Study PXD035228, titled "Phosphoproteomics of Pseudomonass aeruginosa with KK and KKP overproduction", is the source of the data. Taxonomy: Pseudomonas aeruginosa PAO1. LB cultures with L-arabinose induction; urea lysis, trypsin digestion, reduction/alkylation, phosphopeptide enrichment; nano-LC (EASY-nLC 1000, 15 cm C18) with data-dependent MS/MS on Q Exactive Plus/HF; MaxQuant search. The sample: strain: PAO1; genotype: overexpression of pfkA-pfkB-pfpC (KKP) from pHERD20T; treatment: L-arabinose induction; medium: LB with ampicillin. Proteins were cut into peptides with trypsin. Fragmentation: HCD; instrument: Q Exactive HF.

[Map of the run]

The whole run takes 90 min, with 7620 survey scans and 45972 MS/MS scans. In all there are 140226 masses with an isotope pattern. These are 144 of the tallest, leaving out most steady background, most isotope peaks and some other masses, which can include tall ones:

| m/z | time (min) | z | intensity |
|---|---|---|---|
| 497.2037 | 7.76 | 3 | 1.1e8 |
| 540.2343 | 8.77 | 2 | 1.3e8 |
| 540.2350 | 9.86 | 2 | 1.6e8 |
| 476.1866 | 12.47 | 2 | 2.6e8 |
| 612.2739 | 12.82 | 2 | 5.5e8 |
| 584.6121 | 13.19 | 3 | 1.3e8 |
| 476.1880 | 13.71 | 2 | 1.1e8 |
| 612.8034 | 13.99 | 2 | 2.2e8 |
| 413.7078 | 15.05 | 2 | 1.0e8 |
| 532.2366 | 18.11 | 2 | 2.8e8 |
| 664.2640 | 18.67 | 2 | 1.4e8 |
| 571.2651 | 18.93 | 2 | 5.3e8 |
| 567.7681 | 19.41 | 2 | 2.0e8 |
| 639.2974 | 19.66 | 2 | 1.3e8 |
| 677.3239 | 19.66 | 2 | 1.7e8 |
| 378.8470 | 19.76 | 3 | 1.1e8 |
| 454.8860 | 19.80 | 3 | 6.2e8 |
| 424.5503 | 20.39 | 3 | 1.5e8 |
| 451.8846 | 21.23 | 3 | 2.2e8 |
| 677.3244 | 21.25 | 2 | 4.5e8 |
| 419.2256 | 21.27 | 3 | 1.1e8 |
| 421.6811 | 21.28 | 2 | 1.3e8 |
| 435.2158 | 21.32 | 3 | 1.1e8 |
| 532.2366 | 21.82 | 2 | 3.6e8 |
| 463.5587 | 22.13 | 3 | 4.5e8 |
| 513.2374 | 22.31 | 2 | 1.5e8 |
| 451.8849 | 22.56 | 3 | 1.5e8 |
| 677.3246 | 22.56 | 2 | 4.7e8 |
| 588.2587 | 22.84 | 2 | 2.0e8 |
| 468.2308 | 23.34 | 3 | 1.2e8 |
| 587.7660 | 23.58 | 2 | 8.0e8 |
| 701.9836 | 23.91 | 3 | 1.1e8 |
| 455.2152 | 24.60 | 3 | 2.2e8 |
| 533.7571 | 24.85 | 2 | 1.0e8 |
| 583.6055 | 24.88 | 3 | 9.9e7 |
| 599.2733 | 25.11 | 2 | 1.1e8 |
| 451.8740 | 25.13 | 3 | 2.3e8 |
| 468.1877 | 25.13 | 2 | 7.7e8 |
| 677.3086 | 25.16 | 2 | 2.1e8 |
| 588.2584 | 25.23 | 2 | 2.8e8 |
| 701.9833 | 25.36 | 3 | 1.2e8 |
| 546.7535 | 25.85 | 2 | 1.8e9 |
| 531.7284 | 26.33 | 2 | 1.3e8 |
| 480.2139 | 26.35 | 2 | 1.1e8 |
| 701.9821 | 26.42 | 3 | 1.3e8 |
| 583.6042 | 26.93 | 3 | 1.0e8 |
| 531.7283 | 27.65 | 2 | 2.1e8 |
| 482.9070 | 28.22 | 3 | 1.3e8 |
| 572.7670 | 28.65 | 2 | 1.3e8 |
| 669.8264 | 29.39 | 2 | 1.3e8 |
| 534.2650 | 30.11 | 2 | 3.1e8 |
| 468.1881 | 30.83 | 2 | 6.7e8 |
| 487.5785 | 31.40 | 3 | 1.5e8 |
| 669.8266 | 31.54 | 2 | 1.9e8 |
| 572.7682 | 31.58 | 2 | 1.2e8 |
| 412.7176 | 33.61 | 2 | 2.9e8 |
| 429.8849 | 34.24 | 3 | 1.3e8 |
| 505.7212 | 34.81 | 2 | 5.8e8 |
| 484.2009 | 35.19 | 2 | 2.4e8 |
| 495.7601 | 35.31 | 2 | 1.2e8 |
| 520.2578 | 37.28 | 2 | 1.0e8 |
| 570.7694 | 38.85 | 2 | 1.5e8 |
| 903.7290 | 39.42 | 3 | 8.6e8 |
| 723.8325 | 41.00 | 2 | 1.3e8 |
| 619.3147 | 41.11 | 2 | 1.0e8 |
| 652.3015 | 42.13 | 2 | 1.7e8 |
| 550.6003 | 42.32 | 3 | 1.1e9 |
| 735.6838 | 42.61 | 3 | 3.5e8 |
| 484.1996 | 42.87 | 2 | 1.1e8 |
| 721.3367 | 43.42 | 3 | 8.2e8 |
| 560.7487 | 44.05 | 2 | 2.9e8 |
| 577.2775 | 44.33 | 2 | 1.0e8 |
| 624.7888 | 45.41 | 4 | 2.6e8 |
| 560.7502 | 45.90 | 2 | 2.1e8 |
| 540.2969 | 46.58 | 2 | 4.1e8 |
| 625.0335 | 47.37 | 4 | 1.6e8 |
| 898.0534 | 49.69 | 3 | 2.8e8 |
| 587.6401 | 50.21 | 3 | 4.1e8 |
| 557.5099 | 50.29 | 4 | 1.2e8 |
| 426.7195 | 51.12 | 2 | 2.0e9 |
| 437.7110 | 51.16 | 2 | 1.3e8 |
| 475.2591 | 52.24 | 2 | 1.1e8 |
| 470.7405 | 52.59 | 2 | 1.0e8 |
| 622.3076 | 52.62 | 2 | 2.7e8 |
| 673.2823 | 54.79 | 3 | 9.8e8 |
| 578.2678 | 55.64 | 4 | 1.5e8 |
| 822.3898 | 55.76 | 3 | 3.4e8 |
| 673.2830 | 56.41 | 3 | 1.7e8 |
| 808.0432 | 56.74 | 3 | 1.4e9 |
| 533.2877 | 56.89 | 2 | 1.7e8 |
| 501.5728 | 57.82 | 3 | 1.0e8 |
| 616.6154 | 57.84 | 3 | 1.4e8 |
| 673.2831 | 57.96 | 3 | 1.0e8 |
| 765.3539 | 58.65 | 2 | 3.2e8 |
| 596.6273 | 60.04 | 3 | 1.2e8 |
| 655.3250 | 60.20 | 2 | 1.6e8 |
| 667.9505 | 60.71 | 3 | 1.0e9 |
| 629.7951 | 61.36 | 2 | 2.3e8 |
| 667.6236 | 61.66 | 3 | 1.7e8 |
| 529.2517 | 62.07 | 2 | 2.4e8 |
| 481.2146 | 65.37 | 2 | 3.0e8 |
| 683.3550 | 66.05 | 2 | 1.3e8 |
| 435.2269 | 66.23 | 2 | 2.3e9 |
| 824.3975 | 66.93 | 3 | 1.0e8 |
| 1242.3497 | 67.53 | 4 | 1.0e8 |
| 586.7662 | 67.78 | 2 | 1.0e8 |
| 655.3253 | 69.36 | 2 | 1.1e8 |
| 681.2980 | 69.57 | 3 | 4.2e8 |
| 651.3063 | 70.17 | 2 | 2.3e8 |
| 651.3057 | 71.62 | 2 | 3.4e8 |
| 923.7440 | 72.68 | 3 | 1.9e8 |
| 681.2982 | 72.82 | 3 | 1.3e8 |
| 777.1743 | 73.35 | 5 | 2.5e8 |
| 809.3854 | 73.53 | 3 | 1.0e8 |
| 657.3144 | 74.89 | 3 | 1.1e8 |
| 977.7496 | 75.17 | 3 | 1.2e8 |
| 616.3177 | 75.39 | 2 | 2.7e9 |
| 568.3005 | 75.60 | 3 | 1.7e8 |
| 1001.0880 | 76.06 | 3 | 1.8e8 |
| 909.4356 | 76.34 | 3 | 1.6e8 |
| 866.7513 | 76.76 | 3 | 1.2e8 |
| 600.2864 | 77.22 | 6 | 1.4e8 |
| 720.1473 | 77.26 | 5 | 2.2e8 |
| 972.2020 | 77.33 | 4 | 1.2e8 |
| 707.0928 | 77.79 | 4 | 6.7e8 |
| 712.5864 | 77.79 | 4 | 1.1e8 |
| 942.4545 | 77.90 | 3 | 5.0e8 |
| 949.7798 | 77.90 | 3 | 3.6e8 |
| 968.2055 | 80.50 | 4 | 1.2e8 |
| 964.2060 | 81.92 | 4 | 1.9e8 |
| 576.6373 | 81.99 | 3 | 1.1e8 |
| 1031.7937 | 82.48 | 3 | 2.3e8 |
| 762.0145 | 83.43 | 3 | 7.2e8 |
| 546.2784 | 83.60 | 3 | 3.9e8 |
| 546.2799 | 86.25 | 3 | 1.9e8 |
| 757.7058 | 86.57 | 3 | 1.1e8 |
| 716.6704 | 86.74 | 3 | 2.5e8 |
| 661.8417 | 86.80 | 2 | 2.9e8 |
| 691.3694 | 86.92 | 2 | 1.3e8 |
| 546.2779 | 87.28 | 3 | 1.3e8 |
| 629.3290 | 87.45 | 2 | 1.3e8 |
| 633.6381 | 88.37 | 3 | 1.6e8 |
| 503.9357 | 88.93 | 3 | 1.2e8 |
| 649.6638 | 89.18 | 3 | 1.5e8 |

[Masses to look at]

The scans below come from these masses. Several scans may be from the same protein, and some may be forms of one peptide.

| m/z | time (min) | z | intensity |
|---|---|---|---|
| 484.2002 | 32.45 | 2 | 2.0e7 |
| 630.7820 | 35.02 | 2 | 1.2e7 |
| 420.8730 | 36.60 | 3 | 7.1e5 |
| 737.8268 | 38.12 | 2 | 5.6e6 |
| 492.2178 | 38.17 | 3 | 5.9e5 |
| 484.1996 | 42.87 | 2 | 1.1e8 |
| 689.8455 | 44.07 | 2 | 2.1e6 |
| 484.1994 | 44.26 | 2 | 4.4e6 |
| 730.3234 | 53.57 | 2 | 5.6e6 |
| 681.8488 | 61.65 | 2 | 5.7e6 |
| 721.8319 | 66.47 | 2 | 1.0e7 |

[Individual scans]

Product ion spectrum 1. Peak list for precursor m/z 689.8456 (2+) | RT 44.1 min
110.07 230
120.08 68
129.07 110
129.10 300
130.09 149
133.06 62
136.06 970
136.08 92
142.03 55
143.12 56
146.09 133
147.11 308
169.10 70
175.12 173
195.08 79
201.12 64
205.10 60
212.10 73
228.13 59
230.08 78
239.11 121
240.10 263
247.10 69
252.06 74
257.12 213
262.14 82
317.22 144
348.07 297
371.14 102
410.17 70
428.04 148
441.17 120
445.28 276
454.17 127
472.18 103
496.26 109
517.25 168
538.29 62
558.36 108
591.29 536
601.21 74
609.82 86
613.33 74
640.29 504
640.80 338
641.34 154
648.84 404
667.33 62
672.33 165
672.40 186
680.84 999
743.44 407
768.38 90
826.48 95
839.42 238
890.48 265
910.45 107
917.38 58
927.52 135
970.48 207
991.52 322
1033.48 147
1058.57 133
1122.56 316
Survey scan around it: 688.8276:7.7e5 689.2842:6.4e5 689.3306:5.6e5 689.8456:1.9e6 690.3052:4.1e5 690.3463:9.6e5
ID: QQMTM[Oxidation]ANIGAGLK (99%)
From: Outer membrane porin F (oprF, P13794)
Peak identities:
129.10: y1-H2O
130.09: y1-NH3
147.11: y1
239.11: b2-H2O
240.10: b2-NH3
257.12: b2
317.22: y3
371.14: b3-NH3
445.28: y5
472.18: b4-NH3
496.26: y10^2+
558.36: y6
672.40: y7
680.84: precursor-H2O^2+
743.44: y8
826.48: y9-CH4SO
890.48: y9
917.38: b8-NH3
927.52: y10-CH4SO
991.52: y10
1058.57: y11-CH4SO
1122.56: y11

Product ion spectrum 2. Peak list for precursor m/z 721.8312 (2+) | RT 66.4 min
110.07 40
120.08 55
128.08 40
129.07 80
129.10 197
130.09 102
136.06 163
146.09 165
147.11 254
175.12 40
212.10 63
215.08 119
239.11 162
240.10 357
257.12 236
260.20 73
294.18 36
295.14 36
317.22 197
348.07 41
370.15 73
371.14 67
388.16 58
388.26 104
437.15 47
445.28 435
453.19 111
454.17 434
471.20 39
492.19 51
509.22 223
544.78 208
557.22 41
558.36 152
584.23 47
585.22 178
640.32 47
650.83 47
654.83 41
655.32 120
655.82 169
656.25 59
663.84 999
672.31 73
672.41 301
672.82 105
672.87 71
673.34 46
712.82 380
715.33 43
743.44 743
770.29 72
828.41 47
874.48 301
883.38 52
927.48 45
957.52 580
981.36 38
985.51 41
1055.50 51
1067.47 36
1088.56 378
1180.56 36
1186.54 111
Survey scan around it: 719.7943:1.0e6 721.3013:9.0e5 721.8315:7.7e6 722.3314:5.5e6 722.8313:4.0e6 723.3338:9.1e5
Compared with scan 1, this peptide measures about 63.97 Da heavier. Shared peaks include scan 1's b2, y1, y3, y5, y6, y7 and y8. Shifted by that mass: that scan's y10 to 1055.50, y11 to 1186.54.
ID: QQMT[Phospho]MANIGAGLK (99%)
From: Outer membrane porin F (oprF, P13794)
Peak identities:
129.07: GA internal
129.10: y1-H2O
130.09: y1-NH3
147.11: y1
239.11: b2-H2O
240.10: b2-NH3
257.12: b2
260.20: y2
317.22: y3
370.15: b3-H2O
371.14: b3-NH3
388.16: b3
388.26: y4
445.28: y5
471.20: b4-H3PO4
544.78: y11-H3PO4^2+
558.36: y6
672.41: y7
712.82: precursor-H2O^2+
743.44: y8
874.48: y9
957.52: y10-H3PO4
981.36: b8-NH3
1055.50: y10
1088.56: y11-H3PO4
1186.54: y11

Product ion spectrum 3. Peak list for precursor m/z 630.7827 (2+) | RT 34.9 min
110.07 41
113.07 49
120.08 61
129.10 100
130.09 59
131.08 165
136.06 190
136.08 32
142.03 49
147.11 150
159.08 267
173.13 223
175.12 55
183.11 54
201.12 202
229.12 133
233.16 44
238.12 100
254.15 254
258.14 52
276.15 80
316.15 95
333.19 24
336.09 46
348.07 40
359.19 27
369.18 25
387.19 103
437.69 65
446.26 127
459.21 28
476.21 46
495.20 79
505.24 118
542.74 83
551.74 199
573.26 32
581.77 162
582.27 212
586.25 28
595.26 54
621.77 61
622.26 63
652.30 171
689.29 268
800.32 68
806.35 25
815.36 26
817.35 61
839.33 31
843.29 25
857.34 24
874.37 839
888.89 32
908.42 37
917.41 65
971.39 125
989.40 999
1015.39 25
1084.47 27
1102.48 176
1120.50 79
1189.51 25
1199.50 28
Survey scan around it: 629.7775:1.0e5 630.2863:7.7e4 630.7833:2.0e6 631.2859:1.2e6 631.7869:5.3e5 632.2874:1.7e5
ID: ASLDGQY[Phospho]GLEK (99%)
From: Outer membrane porin F (oprF, P13794)
Peak identities:
129.10: y1-H2O
130.09: y1-NH3
131.08: a2
136.08: Imm-Y
147.11: y1
159.08: b2
173.13: SL-CO internal
183.11: SL-H2O internal
201.12: SL internal
229.12: LD internal
254.15: b3-H2O
258.14: y2-H2O
276.15: y2
316.15: SLD internal
359.19: a4
369.18: b4-H2O
387.19: b4
437.69: y7^2+
446.26: y4
495.20: y8^2+
542.74: y9-H2O^2+
551.74: y9^2+
595.26: y10^2+
621.77: precursor-H2O^2+
622.26: precursor-NH3^2+
689.29: y5
800.32: y6-NH3
817.35: y6
857.34: y7-NH3
874.37: y7
971.39: y8-H2O
989.40: y8
1084.47: y9-H2O
1102.48: y9
1189.51: y10

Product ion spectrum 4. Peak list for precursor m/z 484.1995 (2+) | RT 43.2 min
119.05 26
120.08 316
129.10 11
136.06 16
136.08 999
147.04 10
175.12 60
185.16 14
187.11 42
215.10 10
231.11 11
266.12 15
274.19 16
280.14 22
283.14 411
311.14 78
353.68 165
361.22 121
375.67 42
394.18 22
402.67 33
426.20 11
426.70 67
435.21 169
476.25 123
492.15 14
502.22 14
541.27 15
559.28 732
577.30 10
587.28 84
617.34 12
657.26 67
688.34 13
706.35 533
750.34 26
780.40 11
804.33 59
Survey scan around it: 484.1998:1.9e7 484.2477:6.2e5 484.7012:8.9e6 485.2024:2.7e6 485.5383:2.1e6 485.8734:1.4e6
ID: YFT[Phospho]DSVR (99%)
From: Outer membrane porin F (oprF, P13794)
Peak identities:
120.08: Imm-F
136.08: Imm-Y
175.12: y1
187.11: SV internal
274.19: y2
280.14: y5-H3PO4^2+
283.14: a2
311.14: b2
353.68: y6-H3PO4^2+
361.22: y3
394.18: b3-H3PO4
402.67: y6^2+
435.21: precursor-H3PO4^2+
476.25: y4
492.15: b3
559.28: y5-H3PO4
657.26: y5
706.35: y6-H3PO4
804.33: y6

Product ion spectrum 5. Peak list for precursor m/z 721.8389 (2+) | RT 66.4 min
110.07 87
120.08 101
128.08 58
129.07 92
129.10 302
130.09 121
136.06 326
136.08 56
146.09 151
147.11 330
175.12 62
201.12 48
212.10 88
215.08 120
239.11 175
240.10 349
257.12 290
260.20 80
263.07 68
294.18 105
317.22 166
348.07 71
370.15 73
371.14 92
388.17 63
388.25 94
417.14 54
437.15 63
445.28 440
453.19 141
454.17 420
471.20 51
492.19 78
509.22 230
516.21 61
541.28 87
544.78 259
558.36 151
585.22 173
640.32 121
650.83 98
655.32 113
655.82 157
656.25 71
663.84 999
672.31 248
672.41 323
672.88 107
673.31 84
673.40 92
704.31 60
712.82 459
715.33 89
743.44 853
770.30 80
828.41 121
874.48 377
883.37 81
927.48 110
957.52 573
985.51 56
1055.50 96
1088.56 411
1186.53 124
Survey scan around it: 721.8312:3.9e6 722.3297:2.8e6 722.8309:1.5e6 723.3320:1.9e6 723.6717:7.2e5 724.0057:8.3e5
The same precursor as scan 2 and at about the same time. Shared peaks include that scan's y4, y5, y6, y7, y8, y9, y10 and y11.
ID: QQMT[Phospho]MANIGAGLK (90%)
From: Outer membrane porin F (oprF, P13794)
Peak identities:
129.07: GA internal
129.10: y1-H2O
130.09: y1-NH3
147.11: y1
239.11: b2-H2O
240.10: b2-NH3
257.12: b2
260.20: y2
317.22: y3
370.15: b3-H2O
371.14: b3-NH3
388.17: b3
388.25: y4
445.28: y5
471.20: b4-H3PO4
544.78: y11-H3PO4^2+
558.36: y6
672.41: y7
712.82: precursor-H2O^2+
743.44: y8
874.48: y9
957.52: y10-H3PO4
1055.50: y10
1088.56: y11-H3PO4
1186.53: y11

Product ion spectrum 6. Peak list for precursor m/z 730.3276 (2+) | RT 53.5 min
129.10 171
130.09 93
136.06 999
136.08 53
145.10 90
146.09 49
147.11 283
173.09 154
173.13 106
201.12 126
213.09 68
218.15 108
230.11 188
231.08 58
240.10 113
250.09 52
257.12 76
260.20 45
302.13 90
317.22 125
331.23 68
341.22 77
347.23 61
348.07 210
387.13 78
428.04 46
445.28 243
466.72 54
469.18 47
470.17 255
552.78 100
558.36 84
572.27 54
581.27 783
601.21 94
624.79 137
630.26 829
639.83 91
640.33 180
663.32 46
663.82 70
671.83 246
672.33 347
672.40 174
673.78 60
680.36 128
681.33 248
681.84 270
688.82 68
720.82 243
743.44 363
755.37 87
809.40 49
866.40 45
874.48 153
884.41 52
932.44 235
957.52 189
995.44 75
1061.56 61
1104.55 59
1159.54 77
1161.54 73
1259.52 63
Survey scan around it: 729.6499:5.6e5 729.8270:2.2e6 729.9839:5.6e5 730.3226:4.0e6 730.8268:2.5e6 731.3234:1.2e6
ID: QQM[Oxidation]T[Phospho]MANIGAGLK via the M+1 peak (99%)
From: Outer membrane porin F (oprF, P13794)
Peak identities:
129.10: y1-H2O
130.09: y1-NH3
147.11: y1
240.10: b2-NH3
257.12: b2
260.20: y2
317.22: y3
387.13: b3-NH3
445.28: y5
552.78: y11-H3PO4^2+
558.36: y6
672.40: y7
720.82: precursor-H2O^2+
743.44: y8
874.48: y9
957.52: y10-H3PO4
1104.55: y11-H3PO4

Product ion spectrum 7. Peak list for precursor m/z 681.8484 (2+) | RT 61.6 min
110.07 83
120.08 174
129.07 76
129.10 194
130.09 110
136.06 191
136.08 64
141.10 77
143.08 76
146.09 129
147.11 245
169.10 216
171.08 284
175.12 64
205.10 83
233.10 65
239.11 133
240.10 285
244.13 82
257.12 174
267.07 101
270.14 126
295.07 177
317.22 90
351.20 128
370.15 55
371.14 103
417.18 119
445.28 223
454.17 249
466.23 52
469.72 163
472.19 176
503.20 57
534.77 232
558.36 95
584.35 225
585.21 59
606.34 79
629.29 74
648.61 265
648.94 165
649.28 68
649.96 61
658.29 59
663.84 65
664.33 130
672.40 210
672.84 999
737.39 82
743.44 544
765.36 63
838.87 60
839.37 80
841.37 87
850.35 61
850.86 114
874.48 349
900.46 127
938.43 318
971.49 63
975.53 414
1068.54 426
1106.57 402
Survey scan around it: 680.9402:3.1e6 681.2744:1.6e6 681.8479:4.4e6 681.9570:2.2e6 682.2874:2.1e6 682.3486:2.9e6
Relative to scan 1, the neutral mass is about 15.99 Da lighter. Recurring here: scan 1's b2, y1, y3, y5, y6, y7 and y8. Moved by the same mass: that scan's y9 to 874.48, y10 to 975.53, y11 to 1106.57.
ID: QQMTMANIGAGLK (99%)
From: Outer membrane porin F (oprF, P13794)
Peak identities:
129.07: GA internal
129.10: y1-H2O
130.09: y1-NH3
147.11: y1
205.10: MT-CO internal
233.10: MT internal
239.11: b2-H2O
240.10: b2-NH3
257.12: b2
317.22: y3
370.15: b3-H2O
371.14: b3-NH3
445.28: y5
472.19: b4-NH3
558.36: y6
672.40: y7
672.84: precursor-H2O^2+
743.44: y8
874.48: y9
975.53: y10
1106.57: y11

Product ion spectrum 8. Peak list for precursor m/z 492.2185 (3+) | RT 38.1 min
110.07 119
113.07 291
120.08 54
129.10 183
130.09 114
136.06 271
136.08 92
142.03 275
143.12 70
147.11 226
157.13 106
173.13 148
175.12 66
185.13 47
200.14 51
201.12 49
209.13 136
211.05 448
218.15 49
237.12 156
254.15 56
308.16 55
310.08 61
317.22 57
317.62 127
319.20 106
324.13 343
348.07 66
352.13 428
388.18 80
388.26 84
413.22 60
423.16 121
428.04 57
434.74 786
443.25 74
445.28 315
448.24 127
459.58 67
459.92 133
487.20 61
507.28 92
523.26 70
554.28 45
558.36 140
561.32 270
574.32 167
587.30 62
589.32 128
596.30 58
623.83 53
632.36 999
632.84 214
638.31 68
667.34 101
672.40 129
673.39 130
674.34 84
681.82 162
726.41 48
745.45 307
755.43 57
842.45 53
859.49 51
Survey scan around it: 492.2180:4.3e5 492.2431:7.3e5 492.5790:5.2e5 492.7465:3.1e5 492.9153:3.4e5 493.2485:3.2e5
Against scan 5, this peptide measures about 31.97 Da heavier. The peaks in common include scan 5's y1, y3, y4, y5, y6 and y7.
ID: QQM[Oxidation]T[Phospho]M[Oxidation]ANIGAGLK (90%)
From: Outer membrane porin F (oprF, P13794)
Peak identities:
129.10: y1-H2O
130.09: y1-NH3
147.11: y1
317.22: y3
388.26: y4
445.28: y5
487.20: b4-H3PO4
558.36: y6
672.40: y7
726.41: y8-NH3

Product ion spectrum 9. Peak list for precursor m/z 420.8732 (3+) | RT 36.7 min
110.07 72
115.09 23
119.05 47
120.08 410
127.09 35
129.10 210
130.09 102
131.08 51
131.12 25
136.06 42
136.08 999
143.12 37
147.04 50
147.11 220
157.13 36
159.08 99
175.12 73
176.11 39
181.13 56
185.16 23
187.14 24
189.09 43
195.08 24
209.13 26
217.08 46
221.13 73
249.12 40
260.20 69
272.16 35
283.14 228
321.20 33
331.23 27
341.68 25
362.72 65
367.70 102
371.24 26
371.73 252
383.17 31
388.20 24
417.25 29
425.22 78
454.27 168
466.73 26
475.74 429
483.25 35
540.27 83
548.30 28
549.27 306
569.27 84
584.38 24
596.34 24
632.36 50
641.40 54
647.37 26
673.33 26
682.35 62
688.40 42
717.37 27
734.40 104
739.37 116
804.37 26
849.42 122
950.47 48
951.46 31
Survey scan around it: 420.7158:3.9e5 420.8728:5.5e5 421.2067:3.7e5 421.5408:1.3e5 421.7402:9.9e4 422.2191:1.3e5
ID: YFTDSVRNMK (99%)
From: Outer membrane porin F (oprF, P13794)
Peak identities:
120.08: Imm-F
129.10: y1-H2O
130.09: y1-NH3
136.08: Imm-Y
147.11: y1
189.09: TD-CO internal
217.08: TD internal
221.13: FT-CO internal
249.12: FT internal
283.14: a2
367.70: y6^2+
425.22: y7^2+
466.73: y8-H2O^2+
475.74: y8^2+
540.27: y9-H2O^2+
548.30: y4
549.27: y9^2+
647.37: y5
717.37: y6-NH3
734.40: y6
849.42: y7
950.47: y8

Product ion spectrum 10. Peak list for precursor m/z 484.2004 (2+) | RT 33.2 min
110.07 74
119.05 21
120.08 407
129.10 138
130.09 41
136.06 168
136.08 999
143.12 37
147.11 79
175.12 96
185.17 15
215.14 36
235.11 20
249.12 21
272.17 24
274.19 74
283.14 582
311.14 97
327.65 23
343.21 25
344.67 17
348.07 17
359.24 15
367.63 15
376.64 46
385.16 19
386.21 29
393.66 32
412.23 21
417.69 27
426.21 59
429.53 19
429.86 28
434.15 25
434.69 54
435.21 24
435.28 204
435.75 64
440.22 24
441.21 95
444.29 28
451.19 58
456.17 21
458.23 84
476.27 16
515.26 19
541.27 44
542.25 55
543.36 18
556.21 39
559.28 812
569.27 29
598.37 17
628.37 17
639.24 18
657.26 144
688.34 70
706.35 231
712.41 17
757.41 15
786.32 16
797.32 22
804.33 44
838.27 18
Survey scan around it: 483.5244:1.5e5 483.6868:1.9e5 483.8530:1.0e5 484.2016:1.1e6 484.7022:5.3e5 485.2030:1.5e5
Same precursor as scan 4, but 10 min earlier. A modification may sit on another residue here, which would move the fragments between the two sites. Shared peaks include scan 4's b2, y1, y2, y5 and y6.
ID: YFTDS[Phospho]VR (99%)
From: Outer membrane porin F (oprF, P13794)
Peak identities:
120.08: Imm-F
136.08: Imm-Y
175.12: y1
249.12: FT internal
274.19: y2
283.14: a2
311.14: b2
343.21: y3-H3PO4
393.66: y6-H2O^2+
435.21: precursor-H3PO4^2+
458.23: y4-H3PO4
556.21: y4
559.28: y5-H3PO4
639.24: y5-H2O
657.26: y5
706.35: y6-H3PO4
786.32: y6-H2O
804.33: y6

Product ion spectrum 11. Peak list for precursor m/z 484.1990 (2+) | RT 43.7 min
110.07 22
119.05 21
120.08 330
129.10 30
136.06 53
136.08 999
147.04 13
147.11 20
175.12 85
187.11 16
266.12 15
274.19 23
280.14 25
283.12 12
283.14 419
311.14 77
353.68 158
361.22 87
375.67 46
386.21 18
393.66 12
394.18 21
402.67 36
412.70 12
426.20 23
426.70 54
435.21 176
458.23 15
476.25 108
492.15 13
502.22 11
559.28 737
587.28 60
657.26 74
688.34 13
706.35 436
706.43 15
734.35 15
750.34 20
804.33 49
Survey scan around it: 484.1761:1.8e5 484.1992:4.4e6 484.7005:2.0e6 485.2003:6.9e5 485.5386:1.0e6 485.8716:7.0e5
The same precursor as scan 4. Recurring here: scan 4's b3, y1, y2, y3, y4, y5, y6 and y6^2+.
ID: YFT[Phospho]DSVR (99%)
From: Outer membrane porin F (oprF, P13794)
Peak identities:
120.08: Imm-F
136.08: Imm-Y
175.12: y1
187.11: SV internal
274.19: y2
280.14: y5-H3PO4^2+
283.14: a2
311.14: b2
353.68: y6-H3PO4^2+
361.22: y3
393.66: y6-H2O^2+
394.18: b3-H3PO4
402.67: y6^2+
435.21: precursor-H3PO4^2+
458.23: y4-H2O
476.25: y4
492.15: b3
559.28: y5-H3PO4
657.26: y5
706.35: y6-H3PO4
804.33: y6

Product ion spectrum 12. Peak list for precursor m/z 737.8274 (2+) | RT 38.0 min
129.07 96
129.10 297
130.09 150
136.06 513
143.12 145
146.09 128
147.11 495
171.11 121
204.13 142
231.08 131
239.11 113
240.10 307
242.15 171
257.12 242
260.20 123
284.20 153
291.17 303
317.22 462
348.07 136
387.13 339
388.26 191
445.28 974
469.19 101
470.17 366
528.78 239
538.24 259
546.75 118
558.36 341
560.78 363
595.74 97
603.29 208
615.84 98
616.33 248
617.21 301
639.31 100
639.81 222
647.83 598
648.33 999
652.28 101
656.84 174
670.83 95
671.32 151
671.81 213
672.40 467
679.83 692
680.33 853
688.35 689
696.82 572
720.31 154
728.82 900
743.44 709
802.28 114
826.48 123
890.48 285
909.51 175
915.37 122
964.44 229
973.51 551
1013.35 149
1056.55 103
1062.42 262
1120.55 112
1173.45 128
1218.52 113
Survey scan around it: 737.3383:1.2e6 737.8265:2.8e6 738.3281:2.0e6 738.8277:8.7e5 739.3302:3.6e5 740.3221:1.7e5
Same neutral mass as scan 8, in a different charge state and at about the same time. Shared peaks include that scan's y1, y3, y4, y5, y6 and y7.
ID: QQM[Oxidation]T[Phospho]M[Oxidation]ANIGAGLK (99%)
From: Outer membrane porin F (oprF, P13794)
Peak identities:
129.10: y1-H2O
130.09: y1-NH3
147.11: y1
239.11: b2-H2O
240.10: b2-NH3
242.15: IGA internal
257.12: b2
260.20: y2
317.22: y3
387.13: b3-NH3
388.26: y4
445.28: y5
558.36: y6
560.78: y11-H3PO4^2+
672.40: y7
728.82: precursor-H2O^2+
743.44: y8
826.48: y9-CH4SO
890.48: y9
973.51: y10-H3PO4
1013.35: b8-NH3
1120.55: y11-H3PO4
1218.52: y11

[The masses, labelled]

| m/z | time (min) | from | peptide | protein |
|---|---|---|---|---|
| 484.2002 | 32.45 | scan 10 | YFTDS[Phospho]VR | oprF |
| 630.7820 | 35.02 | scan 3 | ASLDGQY[Phospho]GLEK | oprF |
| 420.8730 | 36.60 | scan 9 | YFTDSVRNMK | oprF |
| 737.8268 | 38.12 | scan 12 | QQM[Oxidation]T[Phospho]M[Oxidation]ANIGAGLK | oprF |
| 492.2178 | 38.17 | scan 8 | QQM[Oxidation]T[Phospho]M[Oxidation]ANIGAGLK | oprF |
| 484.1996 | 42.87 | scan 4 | YFT[Phospho]DSVR | oprF |
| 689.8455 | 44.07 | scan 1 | QQMTM[Oxidation]ANIGAGLK | oprF |
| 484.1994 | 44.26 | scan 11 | YFT[Phospho]DSVR | oprF |
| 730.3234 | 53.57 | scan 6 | QQM[Oxidation]T[Phospho]MANIGAGLK via the M+1 peak | oprF |
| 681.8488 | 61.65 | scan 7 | QQMTMANIGAGLK | oprF |
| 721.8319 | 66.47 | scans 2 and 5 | QQMT[Phospho]MANIGAGLK | oprF |

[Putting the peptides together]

- Scans 1, 2, 3, 4, 5, 6, 7, 8, 9, 10, 11 and 12: 4 peptides of Outer membrane porin F (oprF, P13794). These scans cover residues 39-48, 132-144 and 155-165 of its 350 residues.